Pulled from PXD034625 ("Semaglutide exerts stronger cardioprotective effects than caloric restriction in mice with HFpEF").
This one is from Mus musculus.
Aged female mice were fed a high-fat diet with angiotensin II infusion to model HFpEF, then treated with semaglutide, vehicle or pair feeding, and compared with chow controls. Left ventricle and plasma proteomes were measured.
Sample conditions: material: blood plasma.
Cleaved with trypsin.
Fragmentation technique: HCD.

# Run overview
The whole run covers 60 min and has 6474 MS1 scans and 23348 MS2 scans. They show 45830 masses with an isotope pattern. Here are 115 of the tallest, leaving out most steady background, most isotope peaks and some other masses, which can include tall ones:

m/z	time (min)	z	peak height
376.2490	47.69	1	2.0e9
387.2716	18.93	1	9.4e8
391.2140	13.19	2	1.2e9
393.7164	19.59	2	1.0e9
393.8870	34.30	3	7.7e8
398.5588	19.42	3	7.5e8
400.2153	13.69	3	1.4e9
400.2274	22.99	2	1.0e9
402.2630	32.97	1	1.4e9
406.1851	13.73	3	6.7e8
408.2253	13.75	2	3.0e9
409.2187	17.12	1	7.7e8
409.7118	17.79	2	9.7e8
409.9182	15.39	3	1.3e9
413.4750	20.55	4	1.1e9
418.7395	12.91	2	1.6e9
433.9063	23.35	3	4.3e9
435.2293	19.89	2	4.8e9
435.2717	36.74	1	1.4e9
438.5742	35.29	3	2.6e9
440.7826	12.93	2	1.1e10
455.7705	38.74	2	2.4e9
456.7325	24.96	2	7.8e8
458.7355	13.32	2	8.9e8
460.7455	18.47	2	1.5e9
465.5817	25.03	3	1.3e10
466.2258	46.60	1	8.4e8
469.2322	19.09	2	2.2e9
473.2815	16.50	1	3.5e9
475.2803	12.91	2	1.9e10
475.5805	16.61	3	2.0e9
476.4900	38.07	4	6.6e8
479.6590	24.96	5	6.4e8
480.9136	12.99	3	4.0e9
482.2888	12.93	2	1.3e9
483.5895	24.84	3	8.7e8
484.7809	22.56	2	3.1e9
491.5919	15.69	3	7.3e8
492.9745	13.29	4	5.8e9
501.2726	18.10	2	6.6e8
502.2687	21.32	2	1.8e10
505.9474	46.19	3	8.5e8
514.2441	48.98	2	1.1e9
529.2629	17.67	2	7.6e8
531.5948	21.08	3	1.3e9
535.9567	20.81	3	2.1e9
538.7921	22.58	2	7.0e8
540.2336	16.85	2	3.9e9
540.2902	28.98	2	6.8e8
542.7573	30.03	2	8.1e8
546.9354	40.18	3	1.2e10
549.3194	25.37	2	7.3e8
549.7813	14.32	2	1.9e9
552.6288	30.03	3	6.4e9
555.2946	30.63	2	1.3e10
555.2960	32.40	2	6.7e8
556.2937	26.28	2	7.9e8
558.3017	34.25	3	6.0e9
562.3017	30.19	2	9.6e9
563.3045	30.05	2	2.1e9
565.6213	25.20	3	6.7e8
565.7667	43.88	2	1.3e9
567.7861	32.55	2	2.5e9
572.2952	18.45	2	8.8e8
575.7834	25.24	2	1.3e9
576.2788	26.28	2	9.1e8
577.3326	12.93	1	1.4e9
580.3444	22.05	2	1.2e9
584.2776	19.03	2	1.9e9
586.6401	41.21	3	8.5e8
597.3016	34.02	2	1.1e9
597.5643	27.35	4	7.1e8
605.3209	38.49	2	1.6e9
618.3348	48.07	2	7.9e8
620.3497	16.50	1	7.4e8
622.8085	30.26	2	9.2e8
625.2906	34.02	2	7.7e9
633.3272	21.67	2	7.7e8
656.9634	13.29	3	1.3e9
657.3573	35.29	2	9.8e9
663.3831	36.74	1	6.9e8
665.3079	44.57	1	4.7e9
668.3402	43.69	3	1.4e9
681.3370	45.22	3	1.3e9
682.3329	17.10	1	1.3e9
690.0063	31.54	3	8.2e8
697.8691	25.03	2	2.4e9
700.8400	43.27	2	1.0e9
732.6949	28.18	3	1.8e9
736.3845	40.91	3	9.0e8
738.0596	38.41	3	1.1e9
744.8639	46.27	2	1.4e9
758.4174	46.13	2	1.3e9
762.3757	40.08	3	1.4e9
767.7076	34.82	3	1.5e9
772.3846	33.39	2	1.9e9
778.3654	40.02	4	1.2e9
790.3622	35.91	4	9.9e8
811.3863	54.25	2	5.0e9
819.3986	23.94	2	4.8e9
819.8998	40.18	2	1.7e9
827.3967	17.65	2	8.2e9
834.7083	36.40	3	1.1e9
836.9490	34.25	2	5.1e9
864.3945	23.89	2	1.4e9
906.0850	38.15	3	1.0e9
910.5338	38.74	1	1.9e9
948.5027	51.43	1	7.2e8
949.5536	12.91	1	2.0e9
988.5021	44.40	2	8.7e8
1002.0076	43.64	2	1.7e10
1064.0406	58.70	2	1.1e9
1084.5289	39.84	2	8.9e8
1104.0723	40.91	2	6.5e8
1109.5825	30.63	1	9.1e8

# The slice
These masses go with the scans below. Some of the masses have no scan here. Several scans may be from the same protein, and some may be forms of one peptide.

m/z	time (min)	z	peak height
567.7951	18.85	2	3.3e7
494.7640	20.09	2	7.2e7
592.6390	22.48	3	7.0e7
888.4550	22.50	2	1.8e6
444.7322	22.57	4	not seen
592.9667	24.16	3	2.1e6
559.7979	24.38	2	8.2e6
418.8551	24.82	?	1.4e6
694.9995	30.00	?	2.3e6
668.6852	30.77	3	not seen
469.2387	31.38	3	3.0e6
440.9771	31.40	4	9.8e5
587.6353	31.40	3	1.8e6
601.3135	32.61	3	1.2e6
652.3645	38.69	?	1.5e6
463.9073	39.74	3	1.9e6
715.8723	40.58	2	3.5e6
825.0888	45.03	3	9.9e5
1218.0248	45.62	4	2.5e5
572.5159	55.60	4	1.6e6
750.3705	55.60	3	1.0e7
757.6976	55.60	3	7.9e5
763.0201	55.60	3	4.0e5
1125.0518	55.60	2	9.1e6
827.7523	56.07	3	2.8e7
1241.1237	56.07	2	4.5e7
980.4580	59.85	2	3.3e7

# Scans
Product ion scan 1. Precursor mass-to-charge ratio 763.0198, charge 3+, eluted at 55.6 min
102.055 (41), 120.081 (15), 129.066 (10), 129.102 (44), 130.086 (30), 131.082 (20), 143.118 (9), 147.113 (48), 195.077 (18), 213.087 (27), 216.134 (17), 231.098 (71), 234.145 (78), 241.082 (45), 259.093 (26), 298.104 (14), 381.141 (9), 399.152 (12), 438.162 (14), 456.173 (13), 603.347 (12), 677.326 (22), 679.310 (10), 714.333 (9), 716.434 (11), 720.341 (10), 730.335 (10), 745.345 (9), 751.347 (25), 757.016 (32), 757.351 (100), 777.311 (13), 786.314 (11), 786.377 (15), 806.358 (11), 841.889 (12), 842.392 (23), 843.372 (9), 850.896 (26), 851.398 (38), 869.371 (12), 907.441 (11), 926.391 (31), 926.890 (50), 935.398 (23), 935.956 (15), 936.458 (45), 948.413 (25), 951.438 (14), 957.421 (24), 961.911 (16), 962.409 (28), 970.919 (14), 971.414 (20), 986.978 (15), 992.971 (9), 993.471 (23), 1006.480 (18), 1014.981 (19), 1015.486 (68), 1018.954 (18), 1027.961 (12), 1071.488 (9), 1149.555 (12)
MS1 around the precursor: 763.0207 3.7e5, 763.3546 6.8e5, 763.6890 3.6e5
Proposed peptide: unknown

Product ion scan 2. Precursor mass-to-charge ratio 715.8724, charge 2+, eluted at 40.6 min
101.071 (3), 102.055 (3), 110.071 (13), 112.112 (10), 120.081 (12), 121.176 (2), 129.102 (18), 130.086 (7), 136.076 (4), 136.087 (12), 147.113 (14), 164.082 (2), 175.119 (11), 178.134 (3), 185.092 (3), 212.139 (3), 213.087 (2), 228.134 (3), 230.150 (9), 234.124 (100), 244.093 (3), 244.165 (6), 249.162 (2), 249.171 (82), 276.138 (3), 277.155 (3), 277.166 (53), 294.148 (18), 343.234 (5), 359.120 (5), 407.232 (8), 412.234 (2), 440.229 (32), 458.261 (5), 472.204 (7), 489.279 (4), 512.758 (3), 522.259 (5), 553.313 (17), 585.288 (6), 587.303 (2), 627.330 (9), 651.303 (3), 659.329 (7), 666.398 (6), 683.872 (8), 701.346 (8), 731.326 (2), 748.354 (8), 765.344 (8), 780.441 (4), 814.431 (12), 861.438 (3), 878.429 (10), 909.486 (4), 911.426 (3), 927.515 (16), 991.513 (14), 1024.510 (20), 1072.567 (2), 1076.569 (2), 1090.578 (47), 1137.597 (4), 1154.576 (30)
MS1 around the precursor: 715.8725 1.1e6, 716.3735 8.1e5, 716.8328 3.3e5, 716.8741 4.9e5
Proposed peptide: (+26)-IHYLLNEDIM(ox)K
Conf.: fair, 65%
Other candidates: something unlisted (speculative, 35%)
Protein: Pregnancy zone protein (Pzp, Q61838), if the peptide is right
Peak labels:
147.113  y1+
294.148  y2+
407.232  y3+
522.259  y4+
651.303  y5+
765.344  y6+
878.429  y7+
991.513  y8+
1154.576  y9+
277.166  b2+
440.229  b3+
553.313  b4+
666.398  b5+
780.441  b6+
909.486  b7+
1024.510  b8+
512.758  b8++
1137.597  b9+
129.102  y1-H2O+
130.086  y1-NH3+
230.150  y2-CH4SO+
276.138  y2-H2O+
343.234  y3-CH4SO+
458.261  y4-CH4SO+
587.303  y5-CH4SO+
701.346  y6-CH4SO+
814.431  y7-CH4SO+
927.515  y8-CH4SO+
1090.578  y9-CH4SO+
112.112  a1+
249.171  a2+
412.234  a3+
683.872  prec-CH4SO++
228.134  internal LN
244.093  internal NE
249.162  internal YL-CO
277.155  internal YL
359.120  internal NED
472.204  internal LNED
102.055  Imm-E
110.071  Imm-H
136.076  Imm-Y

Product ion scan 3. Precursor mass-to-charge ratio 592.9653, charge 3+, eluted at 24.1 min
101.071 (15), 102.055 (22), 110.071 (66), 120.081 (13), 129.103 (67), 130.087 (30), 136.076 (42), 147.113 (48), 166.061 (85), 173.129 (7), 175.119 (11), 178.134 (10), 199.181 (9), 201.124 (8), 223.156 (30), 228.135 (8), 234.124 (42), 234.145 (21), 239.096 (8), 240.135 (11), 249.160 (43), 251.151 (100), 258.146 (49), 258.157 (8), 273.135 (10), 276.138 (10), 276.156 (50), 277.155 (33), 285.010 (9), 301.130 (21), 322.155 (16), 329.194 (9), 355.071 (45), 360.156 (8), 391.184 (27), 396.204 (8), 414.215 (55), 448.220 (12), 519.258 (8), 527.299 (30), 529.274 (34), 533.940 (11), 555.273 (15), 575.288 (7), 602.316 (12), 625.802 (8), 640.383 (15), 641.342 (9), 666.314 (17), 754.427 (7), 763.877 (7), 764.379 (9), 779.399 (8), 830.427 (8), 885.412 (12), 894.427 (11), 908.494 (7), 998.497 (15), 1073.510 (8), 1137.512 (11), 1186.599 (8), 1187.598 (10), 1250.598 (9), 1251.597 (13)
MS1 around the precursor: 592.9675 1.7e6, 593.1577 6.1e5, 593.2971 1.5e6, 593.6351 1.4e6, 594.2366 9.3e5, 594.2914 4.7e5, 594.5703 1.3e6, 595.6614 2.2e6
Proposed peptide: IHYLLNEDIM(ox)KN(deam)EK
Conf.: firm, 99%
Other candidates: n/a
Protein: Pregnancy zone protein (Pzp, Q61838)
Peak labels:
147.113  y1+
276.156  y2+
391.184  y3+
666.314  y5+
779.399  y6+
894.427  y7+
1137.512  y9+
1250.598  y10+
625.802  y10++
763.877  y12++
555.273  y13+++
251.151  b2+
414.215  b3+
527.299  b4+
640.383  b5+
754.427  b6+
998.497  b8+
129.103  y1-H2O+
130.087  y1-NH3+
258.146  y2-H2O+
602.316  y5-CH4SO+
830.427  y7-CH4SO+
1073.510  y9-CH4SO+
1186.599  y10-CH4SO+
396.204  b3-H2O+
223.156  a2+
228.135  internal LN
249.160  internal YL-CO
273.135  internal HY-CO
276.138  internal M(ox)K
277.155  internal YL
301.130  internal HY
102.055  Imm-E
110.071  Imm-H
136.076  Imm-Y
764.379  y12++ 13C
1187.598  y10-CH4SO+ 13C
1251.597  y10+ 13C

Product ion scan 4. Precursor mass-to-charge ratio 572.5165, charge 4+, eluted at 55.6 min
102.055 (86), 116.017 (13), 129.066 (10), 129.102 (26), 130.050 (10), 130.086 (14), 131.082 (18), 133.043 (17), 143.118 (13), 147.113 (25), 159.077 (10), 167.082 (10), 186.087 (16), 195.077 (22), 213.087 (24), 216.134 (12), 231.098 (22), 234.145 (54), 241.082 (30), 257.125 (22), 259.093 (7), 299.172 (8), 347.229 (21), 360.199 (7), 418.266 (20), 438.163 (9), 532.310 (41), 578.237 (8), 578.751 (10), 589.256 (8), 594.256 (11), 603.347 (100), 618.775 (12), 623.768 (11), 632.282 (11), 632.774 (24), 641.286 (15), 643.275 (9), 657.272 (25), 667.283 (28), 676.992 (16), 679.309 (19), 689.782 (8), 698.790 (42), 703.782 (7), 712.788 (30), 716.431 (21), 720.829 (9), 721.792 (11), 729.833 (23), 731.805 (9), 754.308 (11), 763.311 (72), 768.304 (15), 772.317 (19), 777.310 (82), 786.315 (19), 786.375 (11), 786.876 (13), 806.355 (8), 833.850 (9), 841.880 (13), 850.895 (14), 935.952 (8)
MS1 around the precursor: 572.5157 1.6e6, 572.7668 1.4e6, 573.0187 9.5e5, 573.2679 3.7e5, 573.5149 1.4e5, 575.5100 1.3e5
Proposed peptide: EEGTGIELTGIGSC(cam)EIANALSK and a calcium ion in place of two protons (+37.947 Da), position not fixed by the fragments
Conf.: good, 90%
Other candidates: n/a
Protein: Pregnancy zone protein (Pzp, Q61838)
Peak labels:
147.113  y1+
234.145  y2+
347.229  y3+
418.266  y4+
532.310  y5+
603.347  y6+
716.431  y7+
594.256  y11++
679.309  y13++
729.833  y14++
786.375  y15++
850.895  y16++
935.952  y18++
259.093  b2+
129.102  y1-H2O+
130.086  y1-NH3+
216.134  y2-H2O+
720.829  y14-H2O++
241.082  b2-H2O+
102.055  a1+
231.098  a2+
131.082  internal GT-CO
159.077  internal GT
186.087  internal AN
257.125  internal ANA
299.172  internal IAN
133.043  Imm-C(cam)
786.876  y15++ 13C

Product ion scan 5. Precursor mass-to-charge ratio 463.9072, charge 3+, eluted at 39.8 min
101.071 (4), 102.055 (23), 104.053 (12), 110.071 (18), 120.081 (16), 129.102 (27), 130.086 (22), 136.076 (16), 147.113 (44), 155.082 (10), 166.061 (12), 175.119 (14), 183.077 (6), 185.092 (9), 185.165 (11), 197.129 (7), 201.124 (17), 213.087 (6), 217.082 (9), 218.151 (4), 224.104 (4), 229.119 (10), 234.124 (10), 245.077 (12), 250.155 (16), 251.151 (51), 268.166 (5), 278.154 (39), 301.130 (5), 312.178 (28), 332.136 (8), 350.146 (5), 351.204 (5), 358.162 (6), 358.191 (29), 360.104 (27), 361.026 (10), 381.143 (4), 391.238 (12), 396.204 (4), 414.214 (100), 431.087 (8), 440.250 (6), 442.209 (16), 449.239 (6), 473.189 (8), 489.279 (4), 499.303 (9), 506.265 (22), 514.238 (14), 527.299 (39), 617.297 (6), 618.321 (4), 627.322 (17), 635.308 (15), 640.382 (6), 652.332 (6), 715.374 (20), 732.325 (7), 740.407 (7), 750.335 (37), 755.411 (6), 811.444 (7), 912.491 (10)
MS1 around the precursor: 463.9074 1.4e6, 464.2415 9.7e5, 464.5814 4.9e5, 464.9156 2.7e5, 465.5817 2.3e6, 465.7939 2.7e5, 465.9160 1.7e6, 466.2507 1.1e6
Relative to scan 3, the neutral mass is about 387.17 Da lighter. Shared peaks include that scan's b2+, b3+, b4+, b5+ and y1+. Moved by the same mass: that scan's y9+ to 750.335 (y6+ here).
Proposed peptide: IHYLLN(deam)EDIMK
Conf.: firm, 99%
Other candidates: n/a
Protein: Pregnancy zone protein (Pzp, Q61838)
Peak labels:
147.113  y1+
278.154  y2+
391.238  y3+
506.265  y4+
635.308  y5+
750.335  y6+
251.151  b2+
414.214  b3+
527.299  b4+
640.382  b5+
755.411  b6+
129.102  y1-H2O+
130.086  y1-NH3+
617.297  y5-H2O+
732.325  y6-H2O+
396.204  b3-H2O+
499.303  a4+
201.124  internal LN(deam)-CO
217.082  internal N(deam)E-CO
229.119  internal LN(deam)
245.077  internal N(deam)E
301.130  internal HY
358.162  internal LN(deam)E
360.104  internal N(deam)ED
473.189  internal LN(deam)ED
102.055  Imm-E
104.053  Imm-M
110.071  Imm-H
136.076  Imm-Y

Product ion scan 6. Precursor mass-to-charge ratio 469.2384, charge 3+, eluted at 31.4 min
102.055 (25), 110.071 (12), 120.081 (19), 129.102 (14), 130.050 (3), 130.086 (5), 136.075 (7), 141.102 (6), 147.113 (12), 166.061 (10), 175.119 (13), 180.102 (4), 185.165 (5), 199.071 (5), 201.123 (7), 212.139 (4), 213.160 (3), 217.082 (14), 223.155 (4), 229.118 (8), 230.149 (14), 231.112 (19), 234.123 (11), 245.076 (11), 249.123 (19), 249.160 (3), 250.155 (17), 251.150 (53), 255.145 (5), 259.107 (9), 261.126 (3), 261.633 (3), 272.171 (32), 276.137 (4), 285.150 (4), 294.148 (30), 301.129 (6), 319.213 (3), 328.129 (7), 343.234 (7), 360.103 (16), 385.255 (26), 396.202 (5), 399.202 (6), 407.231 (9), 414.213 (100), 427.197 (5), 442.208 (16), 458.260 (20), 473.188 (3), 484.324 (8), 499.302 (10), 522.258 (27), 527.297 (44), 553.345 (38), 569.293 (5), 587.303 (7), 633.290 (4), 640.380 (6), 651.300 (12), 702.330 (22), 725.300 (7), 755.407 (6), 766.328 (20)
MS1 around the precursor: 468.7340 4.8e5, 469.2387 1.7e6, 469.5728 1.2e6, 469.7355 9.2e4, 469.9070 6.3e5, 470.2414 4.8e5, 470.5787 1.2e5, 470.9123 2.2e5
Relative to scan 5, this peptide measures about 15.99 Da heavier. The peaks in common include scan 5's b2+, b3+, b4+, b5+, b6+ and y1+. Shifted by that mass: that scan's y2+ to 294.148, y3+ to 407.231, y4+ to 522.258, y5+ to 651.300, y6+ to 766.328.
Proposed peptide: IHYLLN(deam)EDIM(ox)K
Conf.: firm, 99%
Other candidates: n/a
Protein: Pregnancy zone protein (Pzp, Q61838)
Peak labels:
147.113  y1+
294.148  y2+
407.231  y3+
522.258  y4+
261.633  y4++
651.300  y5+
766.328  y6+
251.150  b2+
414.213  b3+
527.297  b4+
640.380  b5+
755.407  b6+
129.102  y1-H2O+
130.086  y1-NH3+
230.149  y2-CH4SO+
276.137  y2-H2O+
343.234  y3-CH4SO+
458.260  y4-CH4SO+
587.303  y5-CH4SO+
633.290  y5-H2O+
702.330  y6-CH4SO+
396.202  b3-H2O+
255.145  b4-H2O++
223.155  a2+
499.302  a4+
201.123  internal LN(deam)-CO
217.082  internal N(deam)E-CO
229.118  internal LN(deam)
245.076  internal N(deam)E
261.126  internal IM(ox)
301.129  internal HY
360.103  internal N(deam)ED
473.188  internal LN(deam)ED
102.055  Imm-E
110.071  Imm-H
136.075  Imm-Y

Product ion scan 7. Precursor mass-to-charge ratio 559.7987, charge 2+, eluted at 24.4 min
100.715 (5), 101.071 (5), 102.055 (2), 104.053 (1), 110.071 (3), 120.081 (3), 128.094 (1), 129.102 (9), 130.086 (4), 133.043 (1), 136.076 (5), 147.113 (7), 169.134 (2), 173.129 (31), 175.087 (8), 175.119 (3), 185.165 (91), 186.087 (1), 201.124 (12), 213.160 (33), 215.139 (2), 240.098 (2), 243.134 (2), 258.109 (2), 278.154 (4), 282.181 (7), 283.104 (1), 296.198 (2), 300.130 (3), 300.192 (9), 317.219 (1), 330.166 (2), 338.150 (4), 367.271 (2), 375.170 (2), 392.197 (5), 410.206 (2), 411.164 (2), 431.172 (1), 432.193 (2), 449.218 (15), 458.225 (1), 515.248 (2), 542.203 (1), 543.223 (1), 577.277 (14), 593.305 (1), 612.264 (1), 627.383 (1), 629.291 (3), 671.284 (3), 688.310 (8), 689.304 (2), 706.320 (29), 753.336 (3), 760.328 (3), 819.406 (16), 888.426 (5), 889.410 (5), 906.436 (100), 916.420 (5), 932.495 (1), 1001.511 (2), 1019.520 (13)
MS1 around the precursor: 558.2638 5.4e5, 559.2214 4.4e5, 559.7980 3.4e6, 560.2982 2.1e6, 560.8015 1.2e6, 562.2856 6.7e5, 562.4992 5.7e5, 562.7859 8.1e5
Proposed peptide: VLSLEQGNMK
Conf.: firm, 99%
Other candidates: n/a
Protein: Pregnancy zone protein (Pzp, Q61838)
Peak labels:
147.113  y1+
278.154  y2+
392.197  y3+
449.218  y4+
577.277  y5+
706.320  y6+
819.406  y7+
410.206  y7++
906.436  y8+
1019.520  y9+
213.160  b2+
300.192  b3+
129.102  y1-H2O+
130.086  y1-NH3+
375.170  y3-NH3+
432.193  y4-NH3+
688.310  y6-H2O+
888.426  y8-H2O+
889.410  y8-NH3+
1001.511  y9-H2O+
282.181  b3-H2O+
185.165  a2+
173.129  internal LS-CO
186.087  internal QG
201.124  internal LS
215.139  internal LE-CO
240.098  internal EQ-H2O
243.134  internal LE
258.109  internal EQ
300.130  internal QGN
330.166  internal SLE
431.172  internal QGNM
458.225  internal SLEQ
101.071  Imm-Q
102.055  Imm-E
104.053  Imm-M

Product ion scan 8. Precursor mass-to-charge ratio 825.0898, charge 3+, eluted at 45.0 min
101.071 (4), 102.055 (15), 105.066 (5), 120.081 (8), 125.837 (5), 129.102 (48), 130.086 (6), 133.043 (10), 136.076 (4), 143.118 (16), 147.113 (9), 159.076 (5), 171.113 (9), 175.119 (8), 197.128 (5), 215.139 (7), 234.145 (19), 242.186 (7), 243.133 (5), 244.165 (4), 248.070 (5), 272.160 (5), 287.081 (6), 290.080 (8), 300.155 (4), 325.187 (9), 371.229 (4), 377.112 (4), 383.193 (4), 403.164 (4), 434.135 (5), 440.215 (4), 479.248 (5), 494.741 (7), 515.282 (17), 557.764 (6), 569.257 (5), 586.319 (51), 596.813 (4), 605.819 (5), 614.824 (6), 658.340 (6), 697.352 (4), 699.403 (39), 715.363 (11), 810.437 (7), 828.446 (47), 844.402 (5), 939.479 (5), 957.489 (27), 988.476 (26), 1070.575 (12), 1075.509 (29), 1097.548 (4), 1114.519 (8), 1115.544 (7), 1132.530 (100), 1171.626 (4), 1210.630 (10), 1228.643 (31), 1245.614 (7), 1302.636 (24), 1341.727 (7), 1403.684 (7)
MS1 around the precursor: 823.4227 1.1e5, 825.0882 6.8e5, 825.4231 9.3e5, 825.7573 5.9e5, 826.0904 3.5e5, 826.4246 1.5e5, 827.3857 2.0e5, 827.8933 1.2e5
Proposed peptide: IKEEGTGIELTGIGSC(cam)EIAN(-nh3)ALSK
Conf.: fair, 70%
Other candidates: something unlisted (speculative, 30%)
Protein: Pregnancy zone protein (Pzp, Q61838), if the peptide is right
Peak labels:
147.113  y1+
234.145  y2+
515.282  y5+
586.319  y6+
699.403  y7+
988.476  y9+
494.741  y9++
1075.509  y10+
1132.530  y11+
1245.614  y12+
1302.636  y13+
1403.684  y14+
242.186  b2+
371.229  b3+
658.340  b6+
715.363  b7+
828.446  b8+
957.489  b9+
479.248  b9++
1070.575  b10+
1171.626  b11+
1228.643  b12+
614.824  b12++
1341.727  b13+
129.102  y1-H2O+
130.086  y1-NH3+
1114.519  y11-H2O+
557.764  y11-H2O++
697.352  b7-H2O+
810.437  b8-H2O+
939.479  b9-H2O+
1210.630  b12-H2O+
605.819  b12-H2O++
143.118  internal GI-CO
159.076  internal GT
171.113  internal GI
197.128  internal LT-H2O
215.139  internal LT
243.133  internal IE
248.070  internal SC(cam)
272.160  internal TGI
290.080  internal C(cam)E
300.155  internal GIE
377.112  internal SC(cam)E
403.164  internal C(cam)EI
434.135  internal GSC(cam)E
102.055  Imm-E
133.043  Imm-C(cam)

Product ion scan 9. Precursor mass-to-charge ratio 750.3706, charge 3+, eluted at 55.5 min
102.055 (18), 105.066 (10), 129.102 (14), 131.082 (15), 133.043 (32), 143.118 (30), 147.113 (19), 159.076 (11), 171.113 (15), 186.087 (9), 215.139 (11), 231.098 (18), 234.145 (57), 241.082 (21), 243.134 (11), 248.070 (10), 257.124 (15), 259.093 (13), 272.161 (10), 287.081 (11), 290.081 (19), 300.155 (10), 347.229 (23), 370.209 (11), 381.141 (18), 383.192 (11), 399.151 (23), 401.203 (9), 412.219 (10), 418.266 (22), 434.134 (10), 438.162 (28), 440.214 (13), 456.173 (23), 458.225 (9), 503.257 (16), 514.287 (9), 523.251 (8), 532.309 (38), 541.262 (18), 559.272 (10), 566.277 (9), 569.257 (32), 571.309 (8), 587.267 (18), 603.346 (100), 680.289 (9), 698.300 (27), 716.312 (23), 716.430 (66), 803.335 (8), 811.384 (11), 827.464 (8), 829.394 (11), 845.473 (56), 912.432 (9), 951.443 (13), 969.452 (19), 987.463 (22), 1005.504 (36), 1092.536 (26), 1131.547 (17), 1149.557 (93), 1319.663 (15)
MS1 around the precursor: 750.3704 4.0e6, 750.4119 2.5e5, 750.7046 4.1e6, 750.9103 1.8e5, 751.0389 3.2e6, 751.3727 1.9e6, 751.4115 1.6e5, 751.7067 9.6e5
Relative to scan 4, this peptide measures about 37.95 Da lighter. Shared peaks include that scan's b2+, y1+, y2+, y3+, y4+, y5+, y6+ and y7+.
Proposed peptide: EEGTGIELTGIGSC(cam)EIANALSK
Conf.: firm, 99%
Other candidates: n/a
Protein: Pregnancy zone protein (Pzp, Q61838)
Peak labels:
147.113  y1+
234.145  y2+
347.229  y3+
418.266  y4+
532.309  y5+
603.346  y6+
716.430  y7+
845.473  y8+
1005.504  y9+
503.257  y9++
1092.536  y10+
1149.557  y11+
1319.663  y13+
259.093  b2+
587.267  b6+
716.312  b7+
829.394  b8+
987.463  b10+
129.102  y1-H2O+
827.464  y8-H2O+
1131.547  y11-H2O+
566.277  y11-H2O++
241.082  b2-H2O+
399.151  b4-H2O+
456.173  b5-H2O+
569.257  b6-H2O+
698.300  b7-H2O+
811.384  b8-H2O+
912.432  b9-H2O+
969.452  b10-H2O+
102.055  a1+
231.098  a2+
559.272  a6+
131.082  internal GT-CO
143.118  internal GI-CO
159.076  internal GT
171.113  internal GI
186.087  internal AN
215.139  internal LT
243.134  internal IE
248.070  internal SC(cam)
257.124  internal ANA
272.161  internal TGI
290.081  internal C(cam)E
300.155  internal GIE
370.209  internal IANA
401.203  internal TGIE
434.134  internal GSC(cam)E
133.043  Imm-C(cam)

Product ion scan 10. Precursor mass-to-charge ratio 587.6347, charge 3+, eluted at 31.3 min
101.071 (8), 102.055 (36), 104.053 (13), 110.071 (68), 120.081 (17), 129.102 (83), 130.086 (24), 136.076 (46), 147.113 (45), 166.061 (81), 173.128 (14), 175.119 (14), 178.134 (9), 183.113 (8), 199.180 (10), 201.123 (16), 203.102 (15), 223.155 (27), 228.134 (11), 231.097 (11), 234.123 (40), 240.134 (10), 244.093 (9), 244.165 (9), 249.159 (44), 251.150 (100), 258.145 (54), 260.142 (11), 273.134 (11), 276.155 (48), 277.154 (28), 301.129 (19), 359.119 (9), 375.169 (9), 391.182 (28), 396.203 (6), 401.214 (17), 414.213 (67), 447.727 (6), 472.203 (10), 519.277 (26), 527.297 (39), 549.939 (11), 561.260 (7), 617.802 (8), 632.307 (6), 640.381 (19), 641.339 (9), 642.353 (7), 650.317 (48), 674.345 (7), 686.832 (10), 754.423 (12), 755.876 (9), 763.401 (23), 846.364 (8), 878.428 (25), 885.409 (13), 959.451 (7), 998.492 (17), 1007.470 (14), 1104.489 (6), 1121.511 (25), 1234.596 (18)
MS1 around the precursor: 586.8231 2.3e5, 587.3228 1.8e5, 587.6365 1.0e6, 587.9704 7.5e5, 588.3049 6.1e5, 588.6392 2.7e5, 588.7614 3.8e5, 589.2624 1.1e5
Against scan 3, the neutral mass is about 15.99 Da lighter. The peaks in common include scan 3's b3+, b4+, b5+, b6+, b8+, y1+, y2+ and y3+. Moved by the same mass: scan 3's y5+ to 650.317, y6+ to 763.401, y7+ to 878.428, y9+ to 1121.511, y10+ to 1234.596.
Proposed peptide: IHYLLNEDIMKN(deam)EK
Conf.: firm, 99%
Other candidates: n/a
Protein: Pregnancy zone protein (Pzp, Q61838)
Peak labels:
147.113  y1+
276.155  y2+
391.182  y3+
519.277  y4+
260.142  y4++
650.317  y5+
763.401  y6+
878.428  y7+
1007.470  y8+
1121.511  y9+
561.260  y9++
1234.596  y10+
617.802  y10++
674.345  y11++
755.876  y12++
549.939  y13+++
251.150  b2+
414.213  b3+
527.297  b4+
640.381  b5+
754.423  b6+
998.492  b8+
129.102  y1-H2O+
130.086  y1-NH3+
258.145  y2-H2O+
632.307  y5-H2O+
1104.489  y9-NH3+
396.203  b3-H2O+
223.155  a2+
228.134  internal LN
244.093  internal NE
249.159  internal YL-CO
273.134  internal HY-CO
277.154  internal YL
301.129  internal HY
359.119  internal NED
375.169  internal MKN(deam)
472.203  internal LNED
102.055  Imm-E
104.053  Imm-M
110.071  Imm-H
136.076  Imm-Y

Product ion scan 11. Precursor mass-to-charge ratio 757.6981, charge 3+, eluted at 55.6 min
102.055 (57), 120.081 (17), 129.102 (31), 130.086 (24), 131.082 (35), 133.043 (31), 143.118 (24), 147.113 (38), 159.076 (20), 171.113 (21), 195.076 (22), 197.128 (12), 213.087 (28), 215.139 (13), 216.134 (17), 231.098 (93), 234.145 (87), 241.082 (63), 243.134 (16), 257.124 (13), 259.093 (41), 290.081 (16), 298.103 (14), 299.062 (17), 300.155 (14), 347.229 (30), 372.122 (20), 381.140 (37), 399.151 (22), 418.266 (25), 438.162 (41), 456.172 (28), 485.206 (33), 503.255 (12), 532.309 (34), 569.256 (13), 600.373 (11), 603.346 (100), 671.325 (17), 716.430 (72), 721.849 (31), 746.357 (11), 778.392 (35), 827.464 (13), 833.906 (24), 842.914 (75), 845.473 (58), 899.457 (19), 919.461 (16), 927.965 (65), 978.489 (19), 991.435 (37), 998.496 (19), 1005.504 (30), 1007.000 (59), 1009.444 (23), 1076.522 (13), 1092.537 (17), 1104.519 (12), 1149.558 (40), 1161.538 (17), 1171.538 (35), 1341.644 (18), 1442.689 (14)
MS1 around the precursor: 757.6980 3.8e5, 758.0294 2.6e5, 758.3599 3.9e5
Proposed peptide: no reliable match

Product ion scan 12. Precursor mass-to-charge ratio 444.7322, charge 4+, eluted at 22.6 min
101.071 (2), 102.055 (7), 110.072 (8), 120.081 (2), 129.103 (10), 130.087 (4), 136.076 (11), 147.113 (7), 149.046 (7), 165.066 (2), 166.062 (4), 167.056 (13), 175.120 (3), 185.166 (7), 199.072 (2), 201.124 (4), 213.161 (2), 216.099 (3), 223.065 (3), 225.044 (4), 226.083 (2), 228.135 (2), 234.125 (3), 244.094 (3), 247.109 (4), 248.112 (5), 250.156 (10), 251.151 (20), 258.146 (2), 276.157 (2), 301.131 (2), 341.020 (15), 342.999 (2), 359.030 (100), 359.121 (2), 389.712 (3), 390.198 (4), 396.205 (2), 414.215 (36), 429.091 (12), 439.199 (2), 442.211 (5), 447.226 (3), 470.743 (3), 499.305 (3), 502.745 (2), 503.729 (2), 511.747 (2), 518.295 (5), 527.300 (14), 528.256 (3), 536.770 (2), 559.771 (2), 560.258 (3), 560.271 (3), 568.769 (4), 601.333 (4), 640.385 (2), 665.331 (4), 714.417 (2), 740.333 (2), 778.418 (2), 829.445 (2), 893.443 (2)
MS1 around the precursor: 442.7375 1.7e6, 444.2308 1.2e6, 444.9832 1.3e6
Against scan 3, the neutral mass is about 0.97 Da lighter. Shared peaks include that scan's b2+, b3+, b4+, b5+, y1+ and y2+. Shifted by that mass: scan 3's y5+ to 665.331, y6+ to 778.418, y7+ to 893.443.
Proposed peptide: IHYLLNEDIM(ox)KNEK
Conf.: firm, 99%
Other candidates: n/a
Protein: Pregnancy zone protein (Pzp, Q61838)
Peak labels:
147.113  y1+
276.157  y2+
390.198  y3+
518.295  y4+
665.331  y5+
778.418  y6+
389.712  y6++
893.443  y7+
447.226  y7++
511.747  y8++
568.769  y9++
251.151  b2+
414.215  b3+
527.300  b4+
640.385  b5+
129.103  y1-H2O+
130.087  y1-NH3+
258.146  y2-H2O+
601.333  y5-CH4SO+
714.417  y6-CH4SO+
829.445  y7-CH4SO+
502.745  y8-H2O++
536.770  y9-CH4SO++
560.258  y9-NH3++
396.205  b3-H2O+
499.305  a4+
359.121  internal NED
102.055  Imm-E
110.072  Imm-H
136.076  Imm-Y

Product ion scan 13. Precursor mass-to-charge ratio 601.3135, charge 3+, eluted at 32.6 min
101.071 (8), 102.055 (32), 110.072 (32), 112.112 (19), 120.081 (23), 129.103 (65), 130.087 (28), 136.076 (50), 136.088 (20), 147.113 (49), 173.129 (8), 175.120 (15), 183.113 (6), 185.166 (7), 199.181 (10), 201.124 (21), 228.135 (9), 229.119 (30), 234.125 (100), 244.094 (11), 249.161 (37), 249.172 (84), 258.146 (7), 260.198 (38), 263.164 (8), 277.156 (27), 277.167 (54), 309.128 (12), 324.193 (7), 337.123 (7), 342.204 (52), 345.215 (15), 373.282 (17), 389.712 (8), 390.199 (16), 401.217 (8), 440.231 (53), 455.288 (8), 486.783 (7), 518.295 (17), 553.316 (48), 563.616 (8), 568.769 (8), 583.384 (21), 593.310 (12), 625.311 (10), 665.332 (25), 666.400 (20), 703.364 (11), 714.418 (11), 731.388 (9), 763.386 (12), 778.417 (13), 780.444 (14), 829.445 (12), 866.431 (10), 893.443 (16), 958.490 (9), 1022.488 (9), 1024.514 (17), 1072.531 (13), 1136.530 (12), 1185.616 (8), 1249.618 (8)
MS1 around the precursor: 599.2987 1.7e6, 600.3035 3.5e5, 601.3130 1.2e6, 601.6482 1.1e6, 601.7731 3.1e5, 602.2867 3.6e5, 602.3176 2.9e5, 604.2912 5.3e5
Relative to scan 12, the neutral mass is about 26.02 Da heavier. The peaks in common include scan 12's y1+, y3+, y4+, y5+, y6+, y6++, y7+ and y9++. Moved by the same mass: scan 12's b2+ to 277.167, b3+ to 440.231, b4+ to 553.316, b5+ to 666.400.
Proposed peptide: (+26)-IHYLLNEDIM(ox)KNEK
Conf.: good, 90%
Other candidates: n/a
Protein: Pregnancy zone protein (Pzp, Q61838)
Peak labels:
147.113  y1+
390.199  y3+
518.295  y4+
665.332  y5+
778.417  y6+
389.712  y6++
893.443  y7+
1022.488  y8+
1136.530  y9+
568.769  y9++
1249.618  y10+
625.311  y10++
763.386  y12++
277.167  b2+
440.231  b3+
553.316  b4+
666.400  b5+
780.444  b6+
1024.514  b8+
129.103  y1-H2O+
130.087  y1-NH3+
258.146  y2-H2O+
714.418  y6-CH4SO+
829.445  y7-CH4SO+
958.490  y8-CH4SO+
1072.531  y9-CH4SO+
1185.616  y10-CH4SO+
593.310  y10-CH4SO++
731.388  y12-CH4SO++
112.112  a1+
249.172  a2+
201.124  internal DI-CO
228.135  internal LN
229.119  internal DI
244.094  internal NE
249.161  internal YL-CO
277.156  internal YL
102.055  Imm-E
110.072  Imm-H
136.076  Imm-Y

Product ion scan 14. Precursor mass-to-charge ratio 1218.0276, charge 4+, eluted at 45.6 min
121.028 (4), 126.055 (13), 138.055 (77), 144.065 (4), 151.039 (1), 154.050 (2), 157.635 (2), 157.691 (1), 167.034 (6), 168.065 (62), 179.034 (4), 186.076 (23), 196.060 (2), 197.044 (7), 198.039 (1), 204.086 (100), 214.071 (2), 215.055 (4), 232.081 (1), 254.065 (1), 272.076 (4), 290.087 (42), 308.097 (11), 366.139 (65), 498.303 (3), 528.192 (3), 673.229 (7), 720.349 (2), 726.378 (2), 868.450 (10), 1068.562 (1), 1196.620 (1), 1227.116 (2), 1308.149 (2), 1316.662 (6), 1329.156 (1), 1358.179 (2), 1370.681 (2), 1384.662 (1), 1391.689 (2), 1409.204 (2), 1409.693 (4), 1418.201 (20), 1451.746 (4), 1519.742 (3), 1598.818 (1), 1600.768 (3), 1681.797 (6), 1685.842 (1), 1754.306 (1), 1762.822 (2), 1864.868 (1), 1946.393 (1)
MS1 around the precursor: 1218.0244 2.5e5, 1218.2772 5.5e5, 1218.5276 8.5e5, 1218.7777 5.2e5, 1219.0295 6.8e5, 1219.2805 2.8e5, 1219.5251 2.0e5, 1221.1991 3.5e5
Proposed peptide: C(cam)FANKVNLSFPSAQSLPASDTHLK, glycosylated (about 2237 Da of glycan, composition uncertain)
Conf.: good, 90%
Other candidates: n/a
Protein: Pregnancy zone protein (Pzp, Q61838)
Peak labels:
498.303  y4+
868.450  y8+
1068.562  y10+
1196.620  y11+
1451.746  y14+
726.378  y14++
1598.818  y15+
1685.842  y16+
720.349  b6+
138.055  HexNAc fragment
144.065  HexNAc fragment
168.065  HexNAc-2H2O
186.076  HexNAc-H2O
204.086  HexNAc
290.087  NeuGc-H2O
308.097  NeuGc
366.139  HexHexNAc
528.192  Hex2HexNAc
1316.662  Y0++
1418.201  Y1++
1519.742  Y2++
1600.768  Y3++
1681.797  Y4++
1762.822  Y5++

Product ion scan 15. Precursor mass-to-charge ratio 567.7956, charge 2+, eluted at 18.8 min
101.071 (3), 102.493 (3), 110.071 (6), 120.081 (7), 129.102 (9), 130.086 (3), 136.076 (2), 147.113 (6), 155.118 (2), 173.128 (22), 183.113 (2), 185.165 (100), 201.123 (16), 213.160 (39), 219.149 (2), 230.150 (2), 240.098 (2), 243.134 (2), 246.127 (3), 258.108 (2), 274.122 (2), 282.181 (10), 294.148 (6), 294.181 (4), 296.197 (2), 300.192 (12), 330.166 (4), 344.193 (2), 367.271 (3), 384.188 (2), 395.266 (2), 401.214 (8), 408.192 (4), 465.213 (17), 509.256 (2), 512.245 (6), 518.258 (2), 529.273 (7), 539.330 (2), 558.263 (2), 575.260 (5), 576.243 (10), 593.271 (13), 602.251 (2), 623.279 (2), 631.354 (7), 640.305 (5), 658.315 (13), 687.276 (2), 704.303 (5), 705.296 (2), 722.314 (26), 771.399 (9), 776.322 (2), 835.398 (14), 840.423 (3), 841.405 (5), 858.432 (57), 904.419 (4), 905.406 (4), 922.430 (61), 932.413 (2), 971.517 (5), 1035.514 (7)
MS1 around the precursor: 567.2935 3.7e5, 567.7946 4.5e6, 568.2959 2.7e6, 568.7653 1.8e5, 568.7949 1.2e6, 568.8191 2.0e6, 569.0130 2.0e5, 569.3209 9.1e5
Compared with scan 7, this peptide measures about 15.99 Da heavier. The peaks in common include scan 7's b2+, b3+ and y1+. Shifted by that mass: that scan's y2+ to 294.148, y3+ to 408.192, y4+ to 465.213, y5+ to 593.271, y6+ to 722.314.
Proposed peptide: VLSLEQGNM(ox)K
Conf.: firm, 99%
Other candidates: n/a
Protein: Pregnancy zone protein (Pzp, Q61838)
Peak labels:
147.113  y1+
294.148  y2+
408.192  y3+
465.213  y4+
593.271  y5+
722.314  y6+
835.398  y7+
922.430  y8+
1035.514  y9+
518.258  y9++
213.160  b2+
300.192  b3+
129.102  y1-H2O+
130.086  y1-NH3+
230.150  y2-CH4SO+
344.193  y3-CH4SO+
401.214  y4-CH4SO+
529.273  y5-CH4SO+
576.243  y5-NH3+
658.315  y6-CH4SO+
704.303  y6-H2O+
771.399  y7-CH4SO+
858.432  y8-CH4SO+
904.419  y8-H2O+
905.406  y8-NH3+
971.517  y9-CH4SO+
509.256  y9-H2O++
282.181  b3-H2O+
395.266  b4-H2O+
185.165  a2+
173.128  internal LS-CO
183.113  internal LS-H2O
201.123  internal LS
240.098  internal EQ-H2O
243.134  internal LE
258.108  internal EQ
330.166  internal SLE
101.071  Imm-Q

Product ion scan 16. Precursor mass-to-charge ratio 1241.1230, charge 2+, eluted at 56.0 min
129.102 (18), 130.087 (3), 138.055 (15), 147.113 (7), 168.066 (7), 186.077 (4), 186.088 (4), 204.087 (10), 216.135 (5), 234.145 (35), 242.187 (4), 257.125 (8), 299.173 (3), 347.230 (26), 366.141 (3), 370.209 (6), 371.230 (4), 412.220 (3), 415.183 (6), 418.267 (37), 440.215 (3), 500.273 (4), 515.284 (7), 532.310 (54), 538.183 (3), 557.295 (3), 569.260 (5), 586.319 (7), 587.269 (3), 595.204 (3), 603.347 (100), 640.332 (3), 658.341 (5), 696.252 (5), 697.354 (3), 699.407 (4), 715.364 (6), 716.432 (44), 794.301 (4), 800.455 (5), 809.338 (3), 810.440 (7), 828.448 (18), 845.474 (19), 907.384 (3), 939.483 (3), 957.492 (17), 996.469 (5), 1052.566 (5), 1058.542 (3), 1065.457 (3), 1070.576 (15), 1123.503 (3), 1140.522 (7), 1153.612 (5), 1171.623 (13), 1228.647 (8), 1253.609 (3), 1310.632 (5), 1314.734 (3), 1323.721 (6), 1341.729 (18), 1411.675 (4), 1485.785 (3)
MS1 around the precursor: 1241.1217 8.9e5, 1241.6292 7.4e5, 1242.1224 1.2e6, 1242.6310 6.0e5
Compared with scan 9, this peptide measures about 232.14 Da heavier. The peaks in common include scan 9's y1+, y2+, y3+, y4+, y5+, y6+, y7+ and y8+.
Proposed peptide: IKEEGTGIELTGIGSC(triox)EIANALSK
Conf.: good, 90%
Other candidates: n/a
Protein: Pregnancy zone protein (Pzp, Q61838)
Peak labels:
147.113  y1+
234.145  y2+
347.230  y3+
418.267  y4+
532.310  y5+
603.347  y6+
716.432  y7+
845.474  y8+
996.469  y9+
1140.522  y11+
1253.609  y12+
1310.632  y13+
1411.675  y14+
242.187  b2+
371.230  b3+
500.273  b4+
557.295  b5+
658.341  b6+
715.364  b7+
828.448  b8+
957.492  b9+
1070.576  b10+
1171.623  b11+
1228.647  b12+
1341.729  b13+
1485.785  b15+
129.102  y1-H2O+
130.087  y1-NH3+
216.135  y2-H2O+
515.284  y5-NH3+
586.319  y6-NH3+
699.407  y7-NH3+
1123.503  y11-NH3+
640.332  b6-H2O+
697.354  b7-H2O+
810.440  b8-H2O+
939.483  b9-H2O+
1052.566  b10-H2O+
1153.612  b11-H2O+
1323.721  b13-H2O+
800.455  a8+
186.088  internal AN
257.125  internal ANA
299.173  internal IAN
370.209  internal IANA

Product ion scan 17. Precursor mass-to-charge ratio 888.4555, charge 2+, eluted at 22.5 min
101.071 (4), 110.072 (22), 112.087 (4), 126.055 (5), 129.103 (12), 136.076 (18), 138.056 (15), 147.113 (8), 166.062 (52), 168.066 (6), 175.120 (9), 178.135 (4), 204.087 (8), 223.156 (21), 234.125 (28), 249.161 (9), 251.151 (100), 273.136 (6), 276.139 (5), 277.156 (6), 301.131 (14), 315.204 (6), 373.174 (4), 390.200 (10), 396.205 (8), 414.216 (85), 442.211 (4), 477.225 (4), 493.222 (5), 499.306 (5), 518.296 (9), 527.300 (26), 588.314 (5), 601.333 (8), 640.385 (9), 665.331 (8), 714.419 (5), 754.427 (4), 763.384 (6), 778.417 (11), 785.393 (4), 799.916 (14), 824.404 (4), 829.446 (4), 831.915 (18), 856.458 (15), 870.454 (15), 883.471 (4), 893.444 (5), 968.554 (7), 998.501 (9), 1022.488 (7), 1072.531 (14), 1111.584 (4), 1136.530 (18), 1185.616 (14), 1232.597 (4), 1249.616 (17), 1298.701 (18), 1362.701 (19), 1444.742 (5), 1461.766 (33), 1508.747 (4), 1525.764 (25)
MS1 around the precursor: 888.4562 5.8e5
The same neutral mass as scan 12, at another charge and at about the same time. Recurring here: scan 12's b4+, b5+, y1+, y3+, y4+, y5+, y6+ and y7+.
Proposed peptide: IHYLLNEDIM(ox)KNEK
Conf.: firm, 99%
Other candidates: n/a
Protein: Pregnancy zone protein (Pzp, Q61838)
Peak labels:
147.113  y1+
390.200  y3+
518.296  y4+
665.331  y5+
778.417  y6+
893.444  y7+
1022.488  y8+
1136.530  y9+
1249.616  y10+
1362.701  y11+
1525.764  y12+
763.384  y12++
831.915  y13++
251.151  b2+
414.216  b3+
527.300  b4+
640.385  b5+
754.427  b6+
883.471  b7+
998.501  b8+
1111.584  b9+
129.103  y1-H2O+
373.174  y3-NH3+
601.333  y5-CH4SO+
714.419  y6-CH4SO+
829.446  y7-CH4SO+
1072.531  y9-CH4SO+
1185.616  y10-CH4SO+
1232.597  y10-NH3+
1298.701  y11-CH4SO+
1461.766  y12-CH4SO+
1508.747  y12-NH3+
799.916  y13-CH4SO++
396.205  b3-H2O+
223.156  a2+
499.306  a4+
856.458  prec-CH4SO++
249.161  internal YL-CO
273.136  internal HY-CO
276.139  internal M(ox)K
277.156  internal YL
301.131  internal HY
110.072  Imm-H
136.076  Imm-Y

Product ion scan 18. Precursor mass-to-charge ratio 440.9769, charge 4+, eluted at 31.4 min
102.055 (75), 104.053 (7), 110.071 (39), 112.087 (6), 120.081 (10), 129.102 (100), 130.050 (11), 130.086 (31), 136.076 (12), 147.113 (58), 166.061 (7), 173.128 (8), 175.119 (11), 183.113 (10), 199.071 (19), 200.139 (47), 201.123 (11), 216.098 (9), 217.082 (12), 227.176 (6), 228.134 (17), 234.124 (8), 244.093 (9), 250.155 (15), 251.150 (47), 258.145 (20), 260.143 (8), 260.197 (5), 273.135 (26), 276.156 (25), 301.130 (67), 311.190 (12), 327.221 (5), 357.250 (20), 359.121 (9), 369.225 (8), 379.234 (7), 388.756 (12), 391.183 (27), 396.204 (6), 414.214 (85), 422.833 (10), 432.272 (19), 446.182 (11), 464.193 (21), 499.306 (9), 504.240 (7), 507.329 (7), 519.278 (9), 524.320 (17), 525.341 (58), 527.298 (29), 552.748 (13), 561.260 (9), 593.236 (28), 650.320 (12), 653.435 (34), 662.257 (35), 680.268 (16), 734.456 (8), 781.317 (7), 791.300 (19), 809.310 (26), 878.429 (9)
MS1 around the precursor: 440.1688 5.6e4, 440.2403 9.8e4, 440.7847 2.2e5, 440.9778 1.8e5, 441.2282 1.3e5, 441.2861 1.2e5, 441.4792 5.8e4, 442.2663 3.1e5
The same neutral mass as scan 10, in a different charge state and at about the same time. The peaks in common include that scan's y1+, y2+, y3+, y4+, y4++, y5+, y7+ and y9++.
Proposed peptide: IHYLLNEDIMKN(deam)EK
Conf.: firm, 99%
Other candidates: n/a
Protein: Pregnancy zone protein (Pzp, Q61838)
Peak labels:
147.113  y1+
276.156  y2+
391.183  y3+
519.278  y4+
260.143  y4++
650.320  y5+
878.429  y7+
504.240  y8++
561.260  y9++
251.150  b2+
414.214  b3+
527.298  b4+
129.102  y1-H2O+
130.086  y1-NH3+
258.145  y2-H2O+
552.748  y9-NH3++
396.204  b3-H2O+
499.306  a4+
359.121  internal NED
102.055  Imm-E
104.053  Imm-M
110.071  Imm-H
136.076  Imm-Y

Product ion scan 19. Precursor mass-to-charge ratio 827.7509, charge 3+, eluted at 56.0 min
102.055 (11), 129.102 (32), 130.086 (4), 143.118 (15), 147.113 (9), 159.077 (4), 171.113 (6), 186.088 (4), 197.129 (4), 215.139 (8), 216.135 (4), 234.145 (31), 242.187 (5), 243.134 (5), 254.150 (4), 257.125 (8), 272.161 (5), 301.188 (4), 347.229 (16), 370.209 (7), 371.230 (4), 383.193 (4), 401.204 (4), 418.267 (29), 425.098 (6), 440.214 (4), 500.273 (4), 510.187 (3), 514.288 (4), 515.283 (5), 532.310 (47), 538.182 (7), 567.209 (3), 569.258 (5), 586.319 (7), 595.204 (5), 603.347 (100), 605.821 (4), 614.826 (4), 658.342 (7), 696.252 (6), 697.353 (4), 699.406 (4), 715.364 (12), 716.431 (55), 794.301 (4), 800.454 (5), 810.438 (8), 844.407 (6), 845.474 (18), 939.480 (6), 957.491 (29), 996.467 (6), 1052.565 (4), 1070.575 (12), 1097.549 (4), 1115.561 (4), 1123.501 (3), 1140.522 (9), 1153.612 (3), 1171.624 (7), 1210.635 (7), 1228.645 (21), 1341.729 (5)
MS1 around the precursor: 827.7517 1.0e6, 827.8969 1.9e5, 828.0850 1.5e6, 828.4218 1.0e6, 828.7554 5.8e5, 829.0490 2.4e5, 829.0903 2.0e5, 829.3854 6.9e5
Same neutral mass as scan 16, at another charge and at about the same time. Recurring here: that scan's y3+, y4+, y5+, y6+, y7+, y8+, y9+ and y11+.
Proposed peptide: IKEEGTGIELTGIGSC(triox)EIANALSK
Conf.: good, 90%
Other candidates: n/a
Protein: Pregnancy zone protein (Pzp, Q61838)
Peak labels:
147.113  y1+
234.145  y2+
347.229  y3+
418.267  y4+
532.310  y5+
603.347  y6+
716.431  y7+
845.474  y8+
996.467  y9+
1140.522  y11+
242.187  b2+
371.230  b3+
500.273  b4+
658.342  b6+
715.364  b7+
957.491  b9+
1070.575  b10+
1171.624  b11+
586.319  b11++
1228.645  b12+
614.826  b12++
1341.729  b13+
129.102  y1-H2O+
130.086  y1-NH3+
216.135  y2-H2O+
515.283  y5-NH3+
699.406  y7-NH3+
1123.501  y11-NH3+
697.353  b7-H2O+
810.438  b8-H2O+
939.480  b9-H2O+
1052.565  b10-H2O+
1153.612  b11-H2O+
1210.635  b12-H2O+
605.821  b12-H2O++
1115.561  b22-H2O++
143.118  internal GI-CO
159.077  internal GT
171.113  internal GI
186.088  internal AN
197.129  internal LT-H2O
215.139  internal LT
243.134  internal IE
254.150  internal TGI-H2O
257.125  internal ANA
272.161  internal TGI
370.209  internal IANA
401.204  internal TGIE
425.098  internal GSC(triox)E
102.055  Imm-E

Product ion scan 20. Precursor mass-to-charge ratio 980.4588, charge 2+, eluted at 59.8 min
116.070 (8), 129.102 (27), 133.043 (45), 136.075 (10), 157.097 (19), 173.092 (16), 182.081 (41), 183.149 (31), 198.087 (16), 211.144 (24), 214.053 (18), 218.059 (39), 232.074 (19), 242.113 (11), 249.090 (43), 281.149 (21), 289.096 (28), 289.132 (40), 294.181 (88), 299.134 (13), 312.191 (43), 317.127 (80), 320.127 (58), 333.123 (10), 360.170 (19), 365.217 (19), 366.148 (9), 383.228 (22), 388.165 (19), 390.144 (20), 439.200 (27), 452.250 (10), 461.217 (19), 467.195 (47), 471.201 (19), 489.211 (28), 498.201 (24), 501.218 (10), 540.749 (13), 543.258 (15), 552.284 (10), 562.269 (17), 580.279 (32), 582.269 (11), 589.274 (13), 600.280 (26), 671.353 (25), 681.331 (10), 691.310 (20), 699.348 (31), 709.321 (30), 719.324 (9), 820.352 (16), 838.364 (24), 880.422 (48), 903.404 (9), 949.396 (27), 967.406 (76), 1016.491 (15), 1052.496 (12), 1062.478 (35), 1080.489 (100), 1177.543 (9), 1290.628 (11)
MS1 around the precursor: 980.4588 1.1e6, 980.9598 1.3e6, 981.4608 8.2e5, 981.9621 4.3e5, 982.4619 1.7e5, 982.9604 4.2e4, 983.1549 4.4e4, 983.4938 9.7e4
Proposed peptide: TM(ox)AFLEEELPITAC(cam)GVY
Conf.: firm, 99%
Other candidates: n/a
Protein: Pregnancy zone protein (Pzp, Q61838)
Peak labels:
182.081  y1+
281.149  y2+
498.201  y4+
880.422  y8+
249.090  b2+
320.127  b3+
467.195  b4+
580.279  b5+
709.321  b6+
838.364  b7+
967.406  b8+
1080.489  b9+
1177.543  b10+
1290.628  b11+
562.269  b5-H2O+
691.310  b6-H2O+
820.352  b7-H2O+
903.404  b8-CH4SO+
949.396  b8-H2O+
1016.491  b9-CH4SO+
1062.478  b9-H2O+
439.200  a4+
552.284  a5+
681.331  a6+
1052.496  a9+
129.102  internal GV-CO
157.097  internal GV
173.092  internal TA
183.149  internal LP-CO
211.144  internal LP
218.059  internal C(cam)G
232.074  internal AC(cam)
289.096  internal AC(cam)G
294.181  internal PIT-H2O
312.191  internal PIT
317.127  internal C(cam)GV
333.123  internal TAC(cam)
366.148  internal M(ox)AF
383.228  internal PITA
388.165  internal AC(cam)GV
390.144  internal TAC(cam)G
501.218  internal LEEE
543.258  internal PITAC(cam)
600.280  internal PITAC(cam)G
133.043  Imm-C(cam)
136.075  Imm-Y

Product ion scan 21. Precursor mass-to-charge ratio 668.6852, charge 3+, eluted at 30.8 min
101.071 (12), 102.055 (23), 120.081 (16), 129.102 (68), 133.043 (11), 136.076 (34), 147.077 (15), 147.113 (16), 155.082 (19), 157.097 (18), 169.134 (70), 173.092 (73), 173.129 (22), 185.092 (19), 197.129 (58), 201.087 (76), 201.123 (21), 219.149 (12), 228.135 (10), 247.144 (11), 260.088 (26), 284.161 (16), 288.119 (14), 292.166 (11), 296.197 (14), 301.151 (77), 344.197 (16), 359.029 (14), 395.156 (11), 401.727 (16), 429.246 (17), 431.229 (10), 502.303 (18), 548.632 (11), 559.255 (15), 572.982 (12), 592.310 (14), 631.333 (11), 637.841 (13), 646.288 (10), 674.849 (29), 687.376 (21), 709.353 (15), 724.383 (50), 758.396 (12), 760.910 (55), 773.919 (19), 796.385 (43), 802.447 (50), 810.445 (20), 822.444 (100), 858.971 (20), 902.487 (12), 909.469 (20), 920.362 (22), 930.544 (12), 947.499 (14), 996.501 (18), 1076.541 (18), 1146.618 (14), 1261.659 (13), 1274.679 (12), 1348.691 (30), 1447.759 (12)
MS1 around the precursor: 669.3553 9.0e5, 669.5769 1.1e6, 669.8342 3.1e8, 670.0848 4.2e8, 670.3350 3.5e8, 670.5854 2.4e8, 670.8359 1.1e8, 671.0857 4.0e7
Proposed peptide: AESPVFVQTDKPIYKPGQ
Conf.: firm, 99%
Other candidates: n/a
Protein: Pregnancy zone protein (Pzp, Q61838)
Peak labels:
147.077  y1+
301.151  y3+
429.246  y4+
592.310  y5+
802.447  y7+
401.727  y7++
930.544  y8+
1146.618  y10+
1274.679  y11+
637.841  y11++
687.376  y12++
760.910  y13++
810.445  y14++
858.971  y15++
572.982  y15+++
902.487  y16++
201.087  b2+
288.119  b3+
173.092  a2+
284.161  internal SPV
344.197  internal PVF
431.229  internal SPVF
502.303  internal KPIY
101.071  Imm-Q
102.055  Imm-E
120.081  Imm-F
136.076  Imm-Y

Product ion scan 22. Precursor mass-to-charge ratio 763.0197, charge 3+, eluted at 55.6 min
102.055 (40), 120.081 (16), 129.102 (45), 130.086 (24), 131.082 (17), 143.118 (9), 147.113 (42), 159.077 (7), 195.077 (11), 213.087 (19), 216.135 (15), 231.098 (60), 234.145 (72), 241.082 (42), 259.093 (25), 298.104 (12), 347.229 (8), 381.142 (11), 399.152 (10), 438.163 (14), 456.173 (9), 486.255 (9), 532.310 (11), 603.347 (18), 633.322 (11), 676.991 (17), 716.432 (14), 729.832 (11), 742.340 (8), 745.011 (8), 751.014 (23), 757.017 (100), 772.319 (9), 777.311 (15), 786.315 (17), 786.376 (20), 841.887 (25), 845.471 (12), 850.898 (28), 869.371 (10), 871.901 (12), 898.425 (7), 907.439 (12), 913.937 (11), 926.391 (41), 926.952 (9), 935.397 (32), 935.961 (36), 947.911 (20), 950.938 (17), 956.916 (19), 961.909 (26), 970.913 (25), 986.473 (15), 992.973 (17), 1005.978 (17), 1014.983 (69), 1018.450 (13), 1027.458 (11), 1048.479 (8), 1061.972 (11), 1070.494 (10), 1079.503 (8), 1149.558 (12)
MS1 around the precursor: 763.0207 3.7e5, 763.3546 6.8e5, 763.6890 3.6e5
The same neutral mass and time as scan 4, whose y3+, y5+, y6+, y7+, y14++, y15++, y16++ and y18++ are here too. So it is probably the same peptide, although on its own this scan gives no match.
Proposed peptide: unknown

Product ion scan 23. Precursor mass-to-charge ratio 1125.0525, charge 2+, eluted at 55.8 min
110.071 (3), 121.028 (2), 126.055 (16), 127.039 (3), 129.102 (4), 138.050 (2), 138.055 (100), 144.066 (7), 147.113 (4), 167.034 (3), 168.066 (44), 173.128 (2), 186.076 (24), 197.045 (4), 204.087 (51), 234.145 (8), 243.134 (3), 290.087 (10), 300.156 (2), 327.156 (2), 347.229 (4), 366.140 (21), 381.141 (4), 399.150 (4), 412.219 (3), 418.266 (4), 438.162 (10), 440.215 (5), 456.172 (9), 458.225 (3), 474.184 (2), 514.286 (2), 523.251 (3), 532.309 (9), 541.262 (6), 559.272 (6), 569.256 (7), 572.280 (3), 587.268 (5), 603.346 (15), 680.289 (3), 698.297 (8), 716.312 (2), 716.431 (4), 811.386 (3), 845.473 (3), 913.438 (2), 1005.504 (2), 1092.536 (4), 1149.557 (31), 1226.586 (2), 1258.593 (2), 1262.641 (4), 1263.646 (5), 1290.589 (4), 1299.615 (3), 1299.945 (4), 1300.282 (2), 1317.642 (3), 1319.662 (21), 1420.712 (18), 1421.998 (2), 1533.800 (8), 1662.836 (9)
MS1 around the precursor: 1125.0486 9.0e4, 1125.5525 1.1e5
Same neutral mass as scan 9, in a different charge state and at about the same time. The peaks in common include that scan's y5+, y6+, y7+, y8+, y9+, y10+, y11+ and y13+.
Proposed peptide: EEGTGIELTGIGSC(cam)EIANALSK
Conf.: firm, 99%
Other candidates: n/a
Protein: Pregnancy zone protein (Pzp, Q61838)
Peak labels:
147.113  y1+
234.145  y2+
347.229  y3+
418.266  y4+
532.309  y5+
603.346  y6+
716.431  y7+
845.473  y8+
1005.504  y9+
1092.536  y10+
1149.557  y11+
1262.641  y12+
1319.662  y13+
1420.712  y14+
1533.800  y15+
1662.836  y16+
474.184  b5+
587.268  b6+
716.312  b7+
129.102  y1-H2O+
399.150  b4-H2O+
456.172  b5-H2O+
569.256  b6-H2O+
698.297  b7-H2O+
811.386  b8-H2O+
1226.586  b13-H2O+
559.272  a6+
300.156  internal GIE
1263.646  y12+ 13C

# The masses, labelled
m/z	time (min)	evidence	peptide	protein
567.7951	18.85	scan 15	VLSLEQGNM(ox)K	Pzp
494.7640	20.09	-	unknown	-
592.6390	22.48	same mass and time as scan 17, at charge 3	IHYLLNEDIM(ox)KNEK	Pzp
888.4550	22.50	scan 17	IHYLLNEDIM(ox)KNEK	Pzp
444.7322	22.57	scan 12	IHYLLNEDIM(ox)KNEK	Pzp
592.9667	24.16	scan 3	IHYLLNEDIM(ox)KN(deam)EK	Pzp
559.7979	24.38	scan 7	VLSLEQGNMK	Pzp
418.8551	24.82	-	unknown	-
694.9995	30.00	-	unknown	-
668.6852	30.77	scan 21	AESPVFVQTDKPIYKPGQ	Pzp
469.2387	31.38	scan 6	IHYLLN(deam)EDIM(ox)K	Pzp
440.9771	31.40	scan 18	IHYLLNEDIMKN(deam)EK	Pzp
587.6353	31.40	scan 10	IHYLLNEDIMKN(deam)EK	Pzp
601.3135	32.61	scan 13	(+26)-IHYLLNEDIM(ox)KNEK	Pzp
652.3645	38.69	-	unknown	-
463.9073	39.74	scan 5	IHYLLN(deam)EDIMK	Pzp
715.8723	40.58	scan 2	(+26)-IHYLLNEDIM(ox)K (uncertain)	Pzp, if the peptide is right
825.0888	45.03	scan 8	IKEEGTGIELTGIGSC(cam)EIAN(-nh3)ALSK (uncertain)	Pzp, if the peptide is right
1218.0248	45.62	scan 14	C(cam)FANKVNLSFPSAQSLPASDTHLK with an N-glycan of about 2237 Da, composition not settled	Pzp
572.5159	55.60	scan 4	EEGTGIELTGIGSC(cam)EIANALSK + a calcium ion in place of two protons (+37.947 Da) (site open)	Pzp
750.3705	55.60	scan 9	EEGTGIELTGIGSC(cam)EIANALSK	Pzp
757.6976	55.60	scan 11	unknown	-
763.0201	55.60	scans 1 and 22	unknown	-
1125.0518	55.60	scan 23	EEGTGIELTGIGSC(cam)EIANALSK	Pzp
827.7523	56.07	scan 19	IKEEGTGIELTGIGSC(triox)EIANALSK	Pzp
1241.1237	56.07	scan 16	IKEEGTGIELTGIGSC(triox)EIANALSK	Pzp
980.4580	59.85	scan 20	TM(ox)AFLEEELPITAC(cam)GVY	Pzp

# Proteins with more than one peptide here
- Scans 3, 4, 5, 6, 7, 9, 10, 12, 13, 14, 15, 16, 17, 18, 19, 20, 21 and 23: 8 peptides of Pregnancy zone protein (Pzp, Q61838). These scans cover residues 123-140, 236-252, 325-348, 477-490, 511-520 and 562-585 of its 1495 residues. Scans 2 and 8 may belong here too.